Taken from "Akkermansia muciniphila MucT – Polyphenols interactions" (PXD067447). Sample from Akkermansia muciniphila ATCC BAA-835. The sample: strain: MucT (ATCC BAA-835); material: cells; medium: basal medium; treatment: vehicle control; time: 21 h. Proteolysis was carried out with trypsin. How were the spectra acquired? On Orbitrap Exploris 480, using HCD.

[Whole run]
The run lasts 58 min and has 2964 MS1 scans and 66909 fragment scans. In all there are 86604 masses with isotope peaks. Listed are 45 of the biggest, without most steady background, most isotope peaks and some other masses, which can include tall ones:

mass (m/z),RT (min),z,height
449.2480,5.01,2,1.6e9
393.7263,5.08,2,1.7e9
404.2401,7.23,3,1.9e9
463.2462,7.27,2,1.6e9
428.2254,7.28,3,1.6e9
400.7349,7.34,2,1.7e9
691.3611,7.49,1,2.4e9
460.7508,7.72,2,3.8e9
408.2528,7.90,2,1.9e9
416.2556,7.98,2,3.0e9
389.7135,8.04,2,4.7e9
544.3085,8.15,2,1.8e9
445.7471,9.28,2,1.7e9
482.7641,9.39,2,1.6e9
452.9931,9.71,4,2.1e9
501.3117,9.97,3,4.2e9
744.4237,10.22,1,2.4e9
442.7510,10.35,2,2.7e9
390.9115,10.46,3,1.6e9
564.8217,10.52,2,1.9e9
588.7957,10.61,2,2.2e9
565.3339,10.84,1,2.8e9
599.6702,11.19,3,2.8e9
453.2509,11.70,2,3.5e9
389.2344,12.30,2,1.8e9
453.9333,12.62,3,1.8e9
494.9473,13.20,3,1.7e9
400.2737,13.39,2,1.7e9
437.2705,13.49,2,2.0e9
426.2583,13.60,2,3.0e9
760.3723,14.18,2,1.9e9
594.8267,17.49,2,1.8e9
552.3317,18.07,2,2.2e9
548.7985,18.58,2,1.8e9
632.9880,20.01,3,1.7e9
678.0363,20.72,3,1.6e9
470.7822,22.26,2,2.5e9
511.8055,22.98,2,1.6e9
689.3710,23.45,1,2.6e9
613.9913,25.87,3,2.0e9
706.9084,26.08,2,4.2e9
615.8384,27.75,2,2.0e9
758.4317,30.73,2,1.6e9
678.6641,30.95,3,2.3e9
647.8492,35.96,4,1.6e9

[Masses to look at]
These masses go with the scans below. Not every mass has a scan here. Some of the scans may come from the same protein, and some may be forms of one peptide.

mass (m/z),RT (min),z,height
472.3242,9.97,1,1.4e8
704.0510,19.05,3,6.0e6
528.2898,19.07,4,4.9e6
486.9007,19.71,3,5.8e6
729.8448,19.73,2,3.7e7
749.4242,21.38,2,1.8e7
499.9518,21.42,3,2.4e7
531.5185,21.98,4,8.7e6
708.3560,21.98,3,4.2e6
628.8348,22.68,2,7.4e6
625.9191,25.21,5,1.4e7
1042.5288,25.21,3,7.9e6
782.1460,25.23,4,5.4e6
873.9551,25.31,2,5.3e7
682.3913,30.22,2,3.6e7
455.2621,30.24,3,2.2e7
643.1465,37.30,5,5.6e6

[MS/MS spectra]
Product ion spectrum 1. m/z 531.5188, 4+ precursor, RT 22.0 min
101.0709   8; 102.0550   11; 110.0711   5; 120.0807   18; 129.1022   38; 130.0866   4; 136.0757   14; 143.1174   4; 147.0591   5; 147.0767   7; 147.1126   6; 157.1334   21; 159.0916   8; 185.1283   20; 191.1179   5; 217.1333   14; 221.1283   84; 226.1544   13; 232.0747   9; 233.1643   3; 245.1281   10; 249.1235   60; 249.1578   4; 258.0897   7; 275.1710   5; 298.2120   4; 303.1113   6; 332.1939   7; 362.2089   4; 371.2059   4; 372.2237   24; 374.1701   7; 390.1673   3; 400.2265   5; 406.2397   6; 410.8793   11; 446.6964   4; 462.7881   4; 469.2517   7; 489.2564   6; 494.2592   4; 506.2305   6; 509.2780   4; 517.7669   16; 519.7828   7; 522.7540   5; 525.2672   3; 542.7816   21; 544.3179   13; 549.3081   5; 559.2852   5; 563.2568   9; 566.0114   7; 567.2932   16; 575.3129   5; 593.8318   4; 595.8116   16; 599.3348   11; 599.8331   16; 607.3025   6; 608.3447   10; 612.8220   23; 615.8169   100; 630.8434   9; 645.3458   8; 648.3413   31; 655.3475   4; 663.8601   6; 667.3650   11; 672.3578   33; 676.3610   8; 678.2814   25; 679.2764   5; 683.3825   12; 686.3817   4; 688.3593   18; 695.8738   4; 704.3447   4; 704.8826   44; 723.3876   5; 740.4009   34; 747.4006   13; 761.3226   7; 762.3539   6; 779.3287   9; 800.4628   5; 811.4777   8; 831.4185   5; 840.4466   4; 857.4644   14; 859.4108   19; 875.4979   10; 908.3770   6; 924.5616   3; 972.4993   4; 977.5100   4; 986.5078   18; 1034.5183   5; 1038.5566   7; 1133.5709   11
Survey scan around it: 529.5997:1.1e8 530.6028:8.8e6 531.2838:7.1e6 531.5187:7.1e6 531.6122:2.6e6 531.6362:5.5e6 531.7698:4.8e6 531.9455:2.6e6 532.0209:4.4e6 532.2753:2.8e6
Proposed peptides:
  SRFDGDTEQYLKTLHGQK (confidence 99%)
Protein: PpiC-type peptidyl-prolyl cis-trans isomerase (Amuc_0167, B2ULW7)
Interpreted peaks: 147.1126: y1, 275.1710: y2, 332.1939: y3, 469.2517: y4, 683.3825: y6, 811.4777: y7, 406.2397: y7 2+, 924.5616: y8, 462.7881: y8 2+, 544.3179: y9 2+, 608.3447: y10 2+, 723.3876: y12 2+, 506.2305: b4, 563.2568: b5, 678.2814: b6, 779.3287: b7, 390.1673: b7 2+, 908.3770: b8, 129.1022: y1-H2O, 130.0866: y1-NH3, 599.3348: y10-H2O 2+, 599.8331: y10-NH3 2+, 663.8601: y11-H2O 2+, 761.3226: b7-H2O, 762.3539: b13-H2O 2+, 101.0709: Imm-Q, 102.0550: Imm-E, 110.0711: Imm-H, 120.0807: Imm-F, 136.0757: Imm-Y

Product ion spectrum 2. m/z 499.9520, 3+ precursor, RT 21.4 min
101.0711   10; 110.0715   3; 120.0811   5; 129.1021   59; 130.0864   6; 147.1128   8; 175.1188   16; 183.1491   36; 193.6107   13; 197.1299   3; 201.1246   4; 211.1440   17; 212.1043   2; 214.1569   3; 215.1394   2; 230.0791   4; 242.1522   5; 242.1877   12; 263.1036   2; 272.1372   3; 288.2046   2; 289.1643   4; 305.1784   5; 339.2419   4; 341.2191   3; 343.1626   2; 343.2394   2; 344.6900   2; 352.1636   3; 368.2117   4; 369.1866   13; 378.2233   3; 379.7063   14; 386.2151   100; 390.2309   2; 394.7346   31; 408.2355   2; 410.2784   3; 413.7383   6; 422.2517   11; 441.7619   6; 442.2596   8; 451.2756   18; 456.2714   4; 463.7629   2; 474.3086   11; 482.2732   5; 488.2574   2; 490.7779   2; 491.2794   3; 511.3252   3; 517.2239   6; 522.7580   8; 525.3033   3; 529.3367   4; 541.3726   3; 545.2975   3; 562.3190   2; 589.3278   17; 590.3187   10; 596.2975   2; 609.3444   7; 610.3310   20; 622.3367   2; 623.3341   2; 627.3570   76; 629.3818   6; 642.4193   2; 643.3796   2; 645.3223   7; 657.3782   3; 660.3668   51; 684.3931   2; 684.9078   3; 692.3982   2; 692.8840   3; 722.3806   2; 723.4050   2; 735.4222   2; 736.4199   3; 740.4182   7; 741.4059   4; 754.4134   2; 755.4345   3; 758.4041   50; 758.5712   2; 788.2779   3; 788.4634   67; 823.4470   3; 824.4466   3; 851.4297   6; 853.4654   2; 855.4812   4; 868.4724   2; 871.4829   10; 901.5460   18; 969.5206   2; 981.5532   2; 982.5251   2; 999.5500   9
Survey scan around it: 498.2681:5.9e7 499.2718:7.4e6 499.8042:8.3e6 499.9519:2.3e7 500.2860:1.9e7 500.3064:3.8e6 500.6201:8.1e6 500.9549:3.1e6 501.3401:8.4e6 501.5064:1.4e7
Proposed peptides:
  LKTSVNDLQLPNR (confidence 99%)
Protein: PpiC-type peptidyl-prolyl cis-trans isomerase (Amuc_0167, B2ULW7)
Interpreted peaks: 175.1188: y1, 289.1643: y2, 386.2151: y3, 193.6107: y3 2+, 627.3570: y5, 855.4812: y7, 969.5206: y8, 692.8840: y12 2+, 242.1877: b2, 343.2394: b3, 529.3367: b5, 643.3796: b6, 758.4041: b7, 379.7063: b7 2+, 871.4829: b8, 999.5500: b9, 272.1372: y2-NH3, 369.1866: y3-NH3, 482.2732: y4-NH3, 610.3310: y5-NH3, 723.4050: y6-NH3, 511.3252: b5-H2O, 853.4654: b8-H2O, 981.5532: b9-H2O, 982.5251: b9-NH3, 491.2794: b9-H2O 2+, 343.1626: internal NDL, 101.0711: Imm-Q

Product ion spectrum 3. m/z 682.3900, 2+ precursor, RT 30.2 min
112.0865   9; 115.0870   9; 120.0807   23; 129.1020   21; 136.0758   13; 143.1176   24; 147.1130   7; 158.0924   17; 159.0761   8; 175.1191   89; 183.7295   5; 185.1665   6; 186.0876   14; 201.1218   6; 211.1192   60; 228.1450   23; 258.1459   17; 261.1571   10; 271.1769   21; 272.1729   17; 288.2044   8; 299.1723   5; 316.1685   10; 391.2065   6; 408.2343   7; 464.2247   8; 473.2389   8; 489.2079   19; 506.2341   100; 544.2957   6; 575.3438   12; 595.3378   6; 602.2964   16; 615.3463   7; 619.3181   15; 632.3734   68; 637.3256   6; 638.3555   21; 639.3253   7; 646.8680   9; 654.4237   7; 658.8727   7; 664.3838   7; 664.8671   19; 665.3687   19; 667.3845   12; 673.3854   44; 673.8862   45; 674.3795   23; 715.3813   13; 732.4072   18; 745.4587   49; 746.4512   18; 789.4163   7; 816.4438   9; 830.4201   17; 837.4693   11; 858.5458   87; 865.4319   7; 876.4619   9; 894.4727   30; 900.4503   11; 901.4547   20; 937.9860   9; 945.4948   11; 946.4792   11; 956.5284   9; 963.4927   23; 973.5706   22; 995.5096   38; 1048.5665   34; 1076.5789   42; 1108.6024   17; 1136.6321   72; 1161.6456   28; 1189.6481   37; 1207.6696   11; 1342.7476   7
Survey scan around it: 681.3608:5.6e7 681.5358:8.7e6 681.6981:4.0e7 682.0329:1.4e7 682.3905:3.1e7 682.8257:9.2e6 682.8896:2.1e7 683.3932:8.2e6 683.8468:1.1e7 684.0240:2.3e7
Proposed peptides:
  ARYDLIGSSLLR (confidence 99%)
Protein: PpiC-type peptidyl-prolyl cis-trans isomerase (Amuc_0167, B2ULW7)
Interpreted peaks: 175.1191: y1, 288.2044: y2, 575.3438: y5, 632.3734: y6, 745.4587: y7, 858.5458: y8, 973.5706: y9, 1136.6321: y10, 646.8680: y11 2+, 228.1450: b2, 391.2065: b3, 506.2341: b4, 619.3181: b5, 732.4072: b6, 789.4163: b7, 876.4619: b8, 963.4927: b9, 1076.5789: b10, 1189.6481: b11, 595.3378: b11 2+, 158.0924: y1-NH3, 271.1769: y2-NH3, 615.3463: y6-NH3, 956.5284: y9-NH3, 638.3555: y11-NH3 2+, 211.1192: b2-NH3, 489.2079: b4-NH3, 602.2964: b5-NH3, 715.3813: b6-NH3, 945.4948: b9-H2O, 946.4792: b9-NH3, 473.2389: b9-H2O 2+, 673.3854: precursor-H2O 2+, 673.8862: precursor-NH3 2+, 201.1218: internal SL, 112.0865: Imm-R-NH3, 136.0758: Imm-Y
Likely also present: SAVLTGYELGLSR [z=2] - 159.0761: b2, 258.1459: b3, 674.3795: y6, 894.4727: y8, 1108.6024: y10, 1207.6696: y11

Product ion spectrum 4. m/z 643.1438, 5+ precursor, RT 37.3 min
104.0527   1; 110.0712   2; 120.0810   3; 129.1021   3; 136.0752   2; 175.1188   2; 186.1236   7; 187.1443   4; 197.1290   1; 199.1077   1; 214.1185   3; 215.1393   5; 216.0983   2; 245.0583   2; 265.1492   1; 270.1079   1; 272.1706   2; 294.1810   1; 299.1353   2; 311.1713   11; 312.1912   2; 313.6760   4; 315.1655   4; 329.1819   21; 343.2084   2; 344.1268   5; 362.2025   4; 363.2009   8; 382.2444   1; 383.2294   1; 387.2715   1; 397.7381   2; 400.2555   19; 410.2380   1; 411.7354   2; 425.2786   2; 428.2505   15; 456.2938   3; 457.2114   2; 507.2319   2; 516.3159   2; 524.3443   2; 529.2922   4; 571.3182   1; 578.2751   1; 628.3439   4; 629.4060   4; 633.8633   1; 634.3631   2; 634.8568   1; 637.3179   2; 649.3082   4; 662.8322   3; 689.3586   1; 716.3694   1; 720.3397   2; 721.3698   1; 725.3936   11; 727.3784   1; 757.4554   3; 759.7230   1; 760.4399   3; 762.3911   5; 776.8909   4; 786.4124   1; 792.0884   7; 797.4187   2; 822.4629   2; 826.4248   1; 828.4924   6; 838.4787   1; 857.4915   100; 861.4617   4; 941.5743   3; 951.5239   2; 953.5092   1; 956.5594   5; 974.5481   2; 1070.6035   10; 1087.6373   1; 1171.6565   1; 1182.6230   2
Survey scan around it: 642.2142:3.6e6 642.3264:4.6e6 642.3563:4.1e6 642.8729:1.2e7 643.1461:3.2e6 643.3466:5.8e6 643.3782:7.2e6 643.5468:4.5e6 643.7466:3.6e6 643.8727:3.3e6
Proposed peptides:
  MLRQPPVLDMEGGIKLTHELDIPGDLAPR (confidence 99%)
Protein: PpiC-type peptidyl-prolyl cis-trans isomerase (Amuc_0167, B2ULW7)
Interpreted peaks: 175.1188: y1, 272.1706: y2, 343.2084: y3, 456.2938: y4, 571.3182: y5, 628.3439: y6, 725.3936: y7, 363.2009: y7 2+, 838.4787: y8, 953.5092: y9, 951.5239: y18 2+, 759.7230: y21 3+, 797.4187: y22 3+, 529.2922: b4, 265.1492: b4 2+, 313.6760: b5 2+, 362.2025: b6 2+, 822.4629: b7, 411.7354: b7 2+, 104.0527: Imm-M, 110.0712: Imm-H
Likely also present: LTNVPMLEVLR [z=2] - 215.1393: b2, 329.1819: b3, 387.2715: y3, 428.2505: b4, 516.3159: y4, 760.4399: y6, 857.4915: y7, 956.5594: y8, 1070.6035: y9, 1171.6565: y10

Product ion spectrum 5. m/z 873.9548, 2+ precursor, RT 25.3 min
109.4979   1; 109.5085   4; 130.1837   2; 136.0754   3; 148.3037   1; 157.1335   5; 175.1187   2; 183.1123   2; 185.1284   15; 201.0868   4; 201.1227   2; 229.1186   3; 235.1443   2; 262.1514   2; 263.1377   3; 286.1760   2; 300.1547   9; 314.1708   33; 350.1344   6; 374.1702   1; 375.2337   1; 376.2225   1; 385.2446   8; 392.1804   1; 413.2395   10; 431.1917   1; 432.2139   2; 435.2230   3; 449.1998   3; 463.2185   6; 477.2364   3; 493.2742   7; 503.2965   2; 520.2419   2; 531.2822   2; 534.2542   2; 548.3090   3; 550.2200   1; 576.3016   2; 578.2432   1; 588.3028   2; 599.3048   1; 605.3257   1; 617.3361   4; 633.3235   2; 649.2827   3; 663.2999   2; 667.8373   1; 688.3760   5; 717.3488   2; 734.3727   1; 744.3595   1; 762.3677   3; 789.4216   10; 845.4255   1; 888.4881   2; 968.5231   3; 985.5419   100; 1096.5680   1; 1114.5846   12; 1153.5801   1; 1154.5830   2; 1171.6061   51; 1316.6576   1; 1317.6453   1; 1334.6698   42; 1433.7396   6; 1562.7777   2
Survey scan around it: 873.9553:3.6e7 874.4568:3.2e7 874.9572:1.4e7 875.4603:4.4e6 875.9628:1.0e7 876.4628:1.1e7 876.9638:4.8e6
Proposed peptides:
  IAEVYGEPVTANQLSR (confidence 99%)
Protein: PpiC-type peptidyl-prolyl cis-trans isomerase (Amuc_0167, B2ULW7)
Interpreted peaks: 175.1187: y1, 262.1514: y2, 375.2337: y3, 503.2965: y4, 617.3361: y5, 688.3760: y6, 789.4216: y7, 888.4881: y8, 985.5419: y9, 493.2742: y9 2+, 1114.5846: y10, 1171.6061: y11, 1334.6698: y12, 667.8373: y12 2+, 1433.7396: y13, 1562.7777: y14, 185.1284: b2, 314.1708: b3, 413.2395: b4, 576.3016: b5, 633.3235: b6, 762.3677: b7, 968.5231: y9-NH3, 1096.5680: y10-H2O, 1154.5830: y11-NH3, 1316.6576: y12-H2O, 1317.6453: y12-NH3, 744.3595: b7-H2O, 157.1335: a2, 286.1760: a3, 385.2446: a4, 548.3090: a5, 605.3257: a6, 734.3727: a7, 183.1123: internal VT-H2O, 201.0868: internal AE, 201.1227: internal VT, 229.1186: internal EV, 235.1443: internal VY-CO, 263.1377: internal VY, 300.1547: internal AEV, 350.1344: internal YGE, 374.1702: internal EVY-H2O, 392.1804: internal EVY, 449.1998: internal EVYG, 463.2185: internal AEVY, 136.0754: Imm-Y

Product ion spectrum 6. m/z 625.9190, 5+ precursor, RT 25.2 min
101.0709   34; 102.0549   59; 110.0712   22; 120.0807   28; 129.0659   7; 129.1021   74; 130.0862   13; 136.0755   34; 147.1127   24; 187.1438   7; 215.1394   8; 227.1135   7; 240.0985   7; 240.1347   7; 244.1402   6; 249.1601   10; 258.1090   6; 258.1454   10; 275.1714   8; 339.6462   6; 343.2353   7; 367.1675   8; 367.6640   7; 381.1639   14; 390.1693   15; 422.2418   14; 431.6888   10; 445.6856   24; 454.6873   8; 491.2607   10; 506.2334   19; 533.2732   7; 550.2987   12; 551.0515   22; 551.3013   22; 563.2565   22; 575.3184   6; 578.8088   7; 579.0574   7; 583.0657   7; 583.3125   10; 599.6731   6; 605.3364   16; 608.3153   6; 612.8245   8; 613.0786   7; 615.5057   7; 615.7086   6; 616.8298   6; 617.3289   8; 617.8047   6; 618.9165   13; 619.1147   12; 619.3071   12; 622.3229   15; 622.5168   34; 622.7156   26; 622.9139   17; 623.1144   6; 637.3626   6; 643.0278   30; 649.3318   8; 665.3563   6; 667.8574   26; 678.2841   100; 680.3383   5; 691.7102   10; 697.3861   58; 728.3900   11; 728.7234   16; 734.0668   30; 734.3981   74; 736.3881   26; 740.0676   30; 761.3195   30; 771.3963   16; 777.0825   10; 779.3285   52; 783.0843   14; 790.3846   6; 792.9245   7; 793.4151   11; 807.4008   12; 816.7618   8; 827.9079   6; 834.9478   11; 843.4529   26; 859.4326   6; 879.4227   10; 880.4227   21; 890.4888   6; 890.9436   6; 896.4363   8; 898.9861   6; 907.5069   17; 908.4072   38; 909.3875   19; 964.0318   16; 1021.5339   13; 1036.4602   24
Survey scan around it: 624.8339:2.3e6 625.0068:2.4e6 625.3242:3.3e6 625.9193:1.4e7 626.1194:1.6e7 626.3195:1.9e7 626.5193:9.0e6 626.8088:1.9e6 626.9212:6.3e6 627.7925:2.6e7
Relative to scan 1, this peptide measures about 1002.51 Da heavier. Shared peaks include that scan's b4, b5, b6, b7, b7 2+, y1 and y2. Moved by the same mass, divided by the ion's charge: scan 1's y7 2+ to 907.5069 (y15 2+ here), y8 2+ to 964.0318 (y16 2+ here).
Proposed peptides:
  SRFDGDTEQYLKTLHGQKLTQEQFQK (confidence 99%)
Protein: PpiC-type peptidyl-prolyl cis-trans isomerase (Amuc_0167, B2ULW7)
Interpreted peaks: 147.1127: y1, 275.1714: y2, 422.2418: y3, 550.2987: y4, 807.4008: y6, 1021.5339: y8, 575.3184: y9 2+, 667.8574: y11 2+, 736.3881: y12 2+, 491.2607: y12 3+, 792.9245: y13 2+, 843.4529: y14 2+, 907.5069: y15 2+, 605.3364: y15 3+, 964.0318: y16 2+, 643.0278: y16 3+, 697.3861: y17 3+, 740.0676: y18 3+, 783.0843: y19 3+, 816.7618: y20 3+, 244.1402: b2, 506.2334: b4, 563.2565: b5, 678.2841: b6, 339.6462: b6 2+, 779.3285: b7, 390.1693: b7 2+, 454.6873: b8 2+, 827.9079: b14 2+, 896.4363: b15 2+, 859.4326: b22 3+, 129.1021: y1-H2O, 130.0862: y1-NH3, 258.1454: y2-NH3, 533.2732: y4-NH3, 834.9478: y14-NH3 2+, 898.9861: y15-NH3 2+, 227.1135: b2-NH3, 761.3195: b7-H2O, 381.1639: b7-H2O 2+, 445.6856: b8-H2O 2+, 622.3229: precursor-H2O 5+, 622.5168: precursor-NH3 5+, 187.1438: internal TL-CO, 215.1394: internal TL, 240.0985: internal EQ-H2O, 258.1090: internal EQ, 343.2353: internal LKT, 101.0709: Imm-Q, 102.0549: Imm-E, 110.0712: Imm-H, 120.0807: Imm-F, 136.0755: Imm-Y, 622.7156: precursor-NH3 5+ iso1, 622.9139: precursor-NH3 5+ iso2, 623.1144: precursor-NH3 5+ iso3

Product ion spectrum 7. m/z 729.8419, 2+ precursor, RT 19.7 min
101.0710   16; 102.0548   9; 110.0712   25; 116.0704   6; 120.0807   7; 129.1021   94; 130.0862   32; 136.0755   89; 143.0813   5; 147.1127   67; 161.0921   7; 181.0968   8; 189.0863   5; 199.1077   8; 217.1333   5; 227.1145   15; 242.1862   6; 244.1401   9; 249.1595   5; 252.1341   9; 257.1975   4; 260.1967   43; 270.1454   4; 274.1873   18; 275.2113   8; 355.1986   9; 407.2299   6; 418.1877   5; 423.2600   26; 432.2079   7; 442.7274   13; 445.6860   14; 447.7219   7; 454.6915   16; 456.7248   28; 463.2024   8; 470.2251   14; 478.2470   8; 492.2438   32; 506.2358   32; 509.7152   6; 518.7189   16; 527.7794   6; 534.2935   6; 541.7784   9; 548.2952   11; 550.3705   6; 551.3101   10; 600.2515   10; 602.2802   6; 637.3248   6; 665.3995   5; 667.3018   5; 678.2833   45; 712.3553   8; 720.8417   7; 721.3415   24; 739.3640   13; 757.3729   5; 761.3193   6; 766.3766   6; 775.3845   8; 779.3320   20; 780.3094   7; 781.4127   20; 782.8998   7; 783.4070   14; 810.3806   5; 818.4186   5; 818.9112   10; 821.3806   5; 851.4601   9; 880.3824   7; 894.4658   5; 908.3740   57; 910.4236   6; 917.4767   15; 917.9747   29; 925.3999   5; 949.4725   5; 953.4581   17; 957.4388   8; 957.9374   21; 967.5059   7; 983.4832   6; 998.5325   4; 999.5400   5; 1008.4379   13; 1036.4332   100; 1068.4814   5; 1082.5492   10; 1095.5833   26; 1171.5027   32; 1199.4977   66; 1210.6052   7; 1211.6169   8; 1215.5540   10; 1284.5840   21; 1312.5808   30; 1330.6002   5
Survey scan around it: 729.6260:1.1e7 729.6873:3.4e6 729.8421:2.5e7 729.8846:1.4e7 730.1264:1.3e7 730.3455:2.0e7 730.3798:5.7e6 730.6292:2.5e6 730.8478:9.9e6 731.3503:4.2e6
Compared with scan 1, this peptide measures about 664.38 Da lighter. The peaks in common include scan 1's b4, b6, b7, b8 and y1.
Proposed peptides:
  SRFDGDTEQYLK (confidence 90%)
Protein: PpiC-type peptidyl-prolyl cis-trans isomerase (Amuc_0167, B2ULW7)
Interpreted peaks: 147.1127: y1, 260.1967: y2, 423.2600: y3, 781.4127: y6, 953.4581: y8, 1068.4814: y9, 1215.5540: y10, 244.1401: b2, 506.2358: b4, 678.2833: b6, 779.3320: b7, 908.3740: b8, 454.6915: b8 2+, 1036.4332: b9, 518.7189: b9 2+, 1199.4977: b10, 600.2515: b10 2+, 1312.5808: b11, 129.1021: y1-H2O, 130.0862: y1-NH3, 242.1862: y2-H2O, 534.2935: y4-NH3, 227.1145: b2-NH3, 761.3193: b7-H2O, 445.6860: b8-H2O 2+, 509.7152: b9-H2O 2+, 880.3824: a8, 1008.4379: a9, 1171.5027: a10, 1284.5840: a11, 720.8417: precursor-H2O 2+, 101.0710: Imm-Q, 102.0548: Imm-E, 120.0807: Imm-F, 136.0755: Imm-Y

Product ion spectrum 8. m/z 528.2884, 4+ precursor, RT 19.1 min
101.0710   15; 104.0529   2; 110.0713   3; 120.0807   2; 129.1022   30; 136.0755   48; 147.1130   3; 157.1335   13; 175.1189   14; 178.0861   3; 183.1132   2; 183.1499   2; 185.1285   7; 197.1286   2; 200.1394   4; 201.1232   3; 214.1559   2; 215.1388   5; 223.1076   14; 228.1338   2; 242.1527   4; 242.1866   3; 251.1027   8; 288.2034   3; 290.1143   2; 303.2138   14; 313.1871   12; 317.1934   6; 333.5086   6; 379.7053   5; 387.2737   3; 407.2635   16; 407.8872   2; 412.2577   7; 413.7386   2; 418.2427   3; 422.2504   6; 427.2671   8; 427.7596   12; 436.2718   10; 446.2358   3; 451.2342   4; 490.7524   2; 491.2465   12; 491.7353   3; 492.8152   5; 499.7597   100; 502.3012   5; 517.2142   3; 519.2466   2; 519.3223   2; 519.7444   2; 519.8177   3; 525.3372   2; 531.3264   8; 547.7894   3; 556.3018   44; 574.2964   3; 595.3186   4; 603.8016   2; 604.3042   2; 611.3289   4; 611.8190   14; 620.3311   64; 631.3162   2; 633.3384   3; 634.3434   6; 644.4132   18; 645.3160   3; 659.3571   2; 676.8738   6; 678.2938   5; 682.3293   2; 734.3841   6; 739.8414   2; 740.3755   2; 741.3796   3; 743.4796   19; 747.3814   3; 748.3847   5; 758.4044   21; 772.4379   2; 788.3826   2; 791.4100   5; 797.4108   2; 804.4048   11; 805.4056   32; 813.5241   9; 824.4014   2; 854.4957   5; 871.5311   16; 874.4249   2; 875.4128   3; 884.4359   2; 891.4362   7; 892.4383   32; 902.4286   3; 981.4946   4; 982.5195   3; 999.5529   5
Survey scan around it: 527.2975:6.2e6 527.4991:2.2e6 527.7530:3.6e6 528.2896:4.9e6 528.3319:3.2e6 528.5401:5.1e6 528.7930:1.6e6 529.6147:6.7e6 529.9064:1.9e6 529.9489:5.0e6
Relative to scan 2, the neutral mass is about 612.29 Da heavier. Recurring here: scan 2's b2, b7, b7 2+, b9 and y1. Moved by the same mass, divided by the ion's charge: scan 2's y3 2+ to 499.7597 (y9 2+ here).
Proposed peptides:
  LKTSVNDLQLPNRNAEAAR (confidence 99%)
Protein: PpiC-type peptidyl-prolyl cis-trans isomerase (Amuc_0167, B2ULW7)
Interpreted peaks: 175.1189: y1, 317.1934: y3, 446.2358: y4, 631.3162: y6, 451.2342: y8 2+, 499.7597: y9 2+, 333.5086: y9 3+, 556.3018: y10 2+, 620.3311: y11 2+, 676.8738: y12 2+, 734.3841: y13 2+, 791.4100: y14 2+, 242.1866: b2, 758.4044: b7, 379.7053: b7 2+, 999.5529: b9, 884.4359: y8-NH3, 981.4946: y9-NH3, 490.7524: y9-H2O 2+, 491.2465: y9-NH3 2+, 547.7894: y10-NH3 2+, 611.3289: y11-H2O 2+, 611.8190: y11-NH3 2+, 412.2577: b4-H2O, 313.1871: b6-H2O 2+, 741.3796: b7-NH3, 982.5195: b9-NH3, 682.3293: internal PNRNAE, 101.0710: Imm-Q
Likely also present: YSGNMDVIR [z=2] - 251.1027: b2, 288.2034: y2, 387.2737: y3, 502.3012: y4, 633.3384: y5, 747.3814: y6, 804.4048: y7, 891.4362: y8

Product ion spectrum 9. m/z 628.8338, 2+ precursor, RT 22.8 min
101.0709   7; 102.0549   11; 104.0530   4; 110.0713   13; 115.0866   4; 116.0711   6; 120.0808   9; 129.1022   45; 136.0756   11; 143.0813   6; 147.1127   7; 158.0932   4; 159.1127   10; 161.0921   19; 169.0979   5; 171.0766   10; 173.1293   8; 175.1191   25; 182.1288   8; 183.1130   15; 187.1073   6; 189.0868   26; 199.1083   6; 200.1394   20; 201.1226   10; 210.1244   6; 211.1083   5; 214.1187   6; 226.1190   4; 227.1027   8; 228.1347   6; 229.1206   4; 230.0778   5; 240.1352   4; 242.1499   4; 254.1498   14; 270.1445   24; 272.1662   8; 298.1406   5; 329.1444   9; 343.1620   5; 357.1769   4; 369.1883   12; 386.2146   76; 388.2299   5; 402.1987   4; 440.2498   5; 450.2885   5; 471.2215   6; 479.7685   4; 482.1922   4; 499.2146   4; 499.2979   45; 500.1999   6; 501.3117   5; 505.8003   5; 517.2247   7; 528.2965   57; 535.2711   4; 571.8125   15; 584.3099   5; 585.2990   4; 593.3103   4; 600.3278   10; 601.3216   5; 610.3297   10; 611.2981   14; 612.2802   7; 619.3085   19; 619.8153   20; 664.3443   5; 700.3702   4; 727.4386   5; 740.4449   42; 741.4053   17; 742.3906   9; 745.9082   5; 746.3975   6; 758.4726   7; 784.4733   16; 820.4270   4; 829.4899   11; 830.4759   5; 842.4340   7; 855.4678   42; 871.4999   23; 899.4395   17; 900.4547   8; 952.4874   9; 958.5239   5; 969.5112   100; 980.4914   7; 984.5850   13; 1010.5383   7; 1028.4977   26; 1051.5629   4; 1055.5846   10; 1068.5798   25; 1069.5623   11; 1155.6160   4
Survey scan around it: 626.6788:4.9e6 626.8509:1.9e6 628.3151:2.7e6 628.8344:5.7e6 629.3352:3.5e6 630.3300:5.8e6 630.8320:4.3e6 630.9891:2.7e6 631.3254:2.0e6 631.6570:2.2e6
Against scan 2, this peptide measures about 241.18 Da lighter. The peaks in common include scan 2's y1, y3, y7 and y8. Moved by the same mass: that scan's b6 to 402.1987 (b4 here), b7 to 517.2247 (b5 here).
Proposed peptides:
  TSVNDLQLPNR (confidence 99%)
Protein: PpiC-type peptidyl-prolyl cis-trans isomerase (Amuc_0167, B2ULW7)
Interpreted peaks: 175.1191: y1, 386.2146: y3, 499.2979: y4, 740.4449: y6, 855.4678: y7, 969.5112: y8, 1068.5798: y9, 1155.6160: y10, 189.0868: b2, 402.1987: b4, 517.2247: b5, 158.0932: y1-NH3, 369.1883: y3-NH3, 610.3297: y5-NH3, 952.4874: y8-NH3, 1051.5629: y9-NH3, 171.0766: b2-H2O, 270.1445: b3-H2O, 499.2146: b5-H2O, 500.1999: b5-NH3, 161.0921: a2, 159.1127: internal SV-CO, 169.0979: internal SV-H2O, 187.1073: internal SV, 201.1226: internal DL-CO, 214.1187: internal VN, 229.1206: internal DL, 230.0778: internal ND, 242.1499: internal LQ, 329.1444: internal VND, 343.1620: internal NDL, 357.1769: internal DLQ, 471.2215: internal NDLQ, 101.0709: Imm-Q

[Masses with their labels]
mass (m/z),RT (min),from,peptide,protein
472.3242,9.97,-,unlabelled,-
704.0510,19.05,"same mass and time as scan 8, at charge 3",LKTSVNDLQLPNRNAEAAR,PpiC-type peptidyl-prolyl cis-trans isomerase (B2ULW7)
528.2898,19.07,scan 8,LKTSVNDLQLPNRNAEAAR,PpiC-type peptidyl-prolyl cis-trans isomerase (B2ULW7)
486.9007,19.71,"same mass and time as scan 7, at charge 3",SRFDGDTEQYLK,PpiC-type peptidyl-prolyl cis-trans isomerase (B2ULW7)
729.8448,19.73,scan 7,SRFDGDTEQYLK,PpiC-type peptidyl-prolyl cis-trans isomerase (B2ULW7)
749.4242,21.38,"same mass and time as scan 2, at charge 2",LKTSVNDLQLPNR,PpiC-type peptidyl-prolyl cis-trans isomerase (B2ULW7)
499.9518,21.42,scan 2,LKTSVNDLQLPNR,PpiC-type peptidyl-prolyl cis-trans isomerase (B2ULW7)
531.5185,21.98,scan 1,SRFDGDTEQYLKTLHGQK,PpiC-type peptidyl-prolyl cis-trans isomerase (B2ULW7)
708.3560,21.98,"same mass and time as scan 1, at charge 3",SRFDGDTEQYLKTLHGQK,PpiC-type peptidyl-prolyl cis-trans isomerase (B2ULW7)
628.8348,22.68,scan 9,TSVNDLQLPNR,PpiC-type peptidyl-prolyl cis-trans isomerase (B2ULW7)
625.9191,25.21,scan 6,SRFDGDTEQYLKTLHGQKLTQEQFQK,PpiC-type peptidyl-prolyl cis-trans isomerase (B2ULW7)
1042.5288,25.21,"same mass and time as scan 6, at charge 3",SRFDGDTEQYLKTLHGQKLTQEQFQK,PpiC-type peptidyl-prolyl cis-trans isomerase (B2ULW7)
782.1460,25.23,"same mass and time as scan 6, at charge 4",SRFDGDTEQYLKTLHGQKLTQEQFQK,PpiC-type peptidyl-prolyl cis-trans isomerase (B2ULW7)
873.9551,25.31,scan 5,IAEVYGEPVTANQLSR,PpiC-type peptidyl-prolyl cis-trans isomerase (B2ULW7)
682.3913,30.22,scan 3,ARYDLIGSSLLR,PpiC-type peptidyl-prolyl cis-trans isomerase (B2ULW7)
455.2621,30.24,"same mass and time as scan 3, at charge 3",ARYDLIGSSLLR,PpiC-type peptidyl-prolyl cis-trans isomerase (B2ULW7)
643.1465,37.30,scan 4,MLRQPPVLDMEGGIKLTHELDIPGDLAPR,PpiC-type peptidyl-prolyl cis-trans isomerase (B2ULW7)

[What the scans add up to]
- Scans 1, 2, 3, 4, 5, 6, 7, 8 and 9: 9 peptides of PpiC-type peptidyl-prolyl cis-trans isomerase (Amuc_0167, B2ULW7). These scans cover residues 54-69, 76-135 and 142-167 of its 357 residues.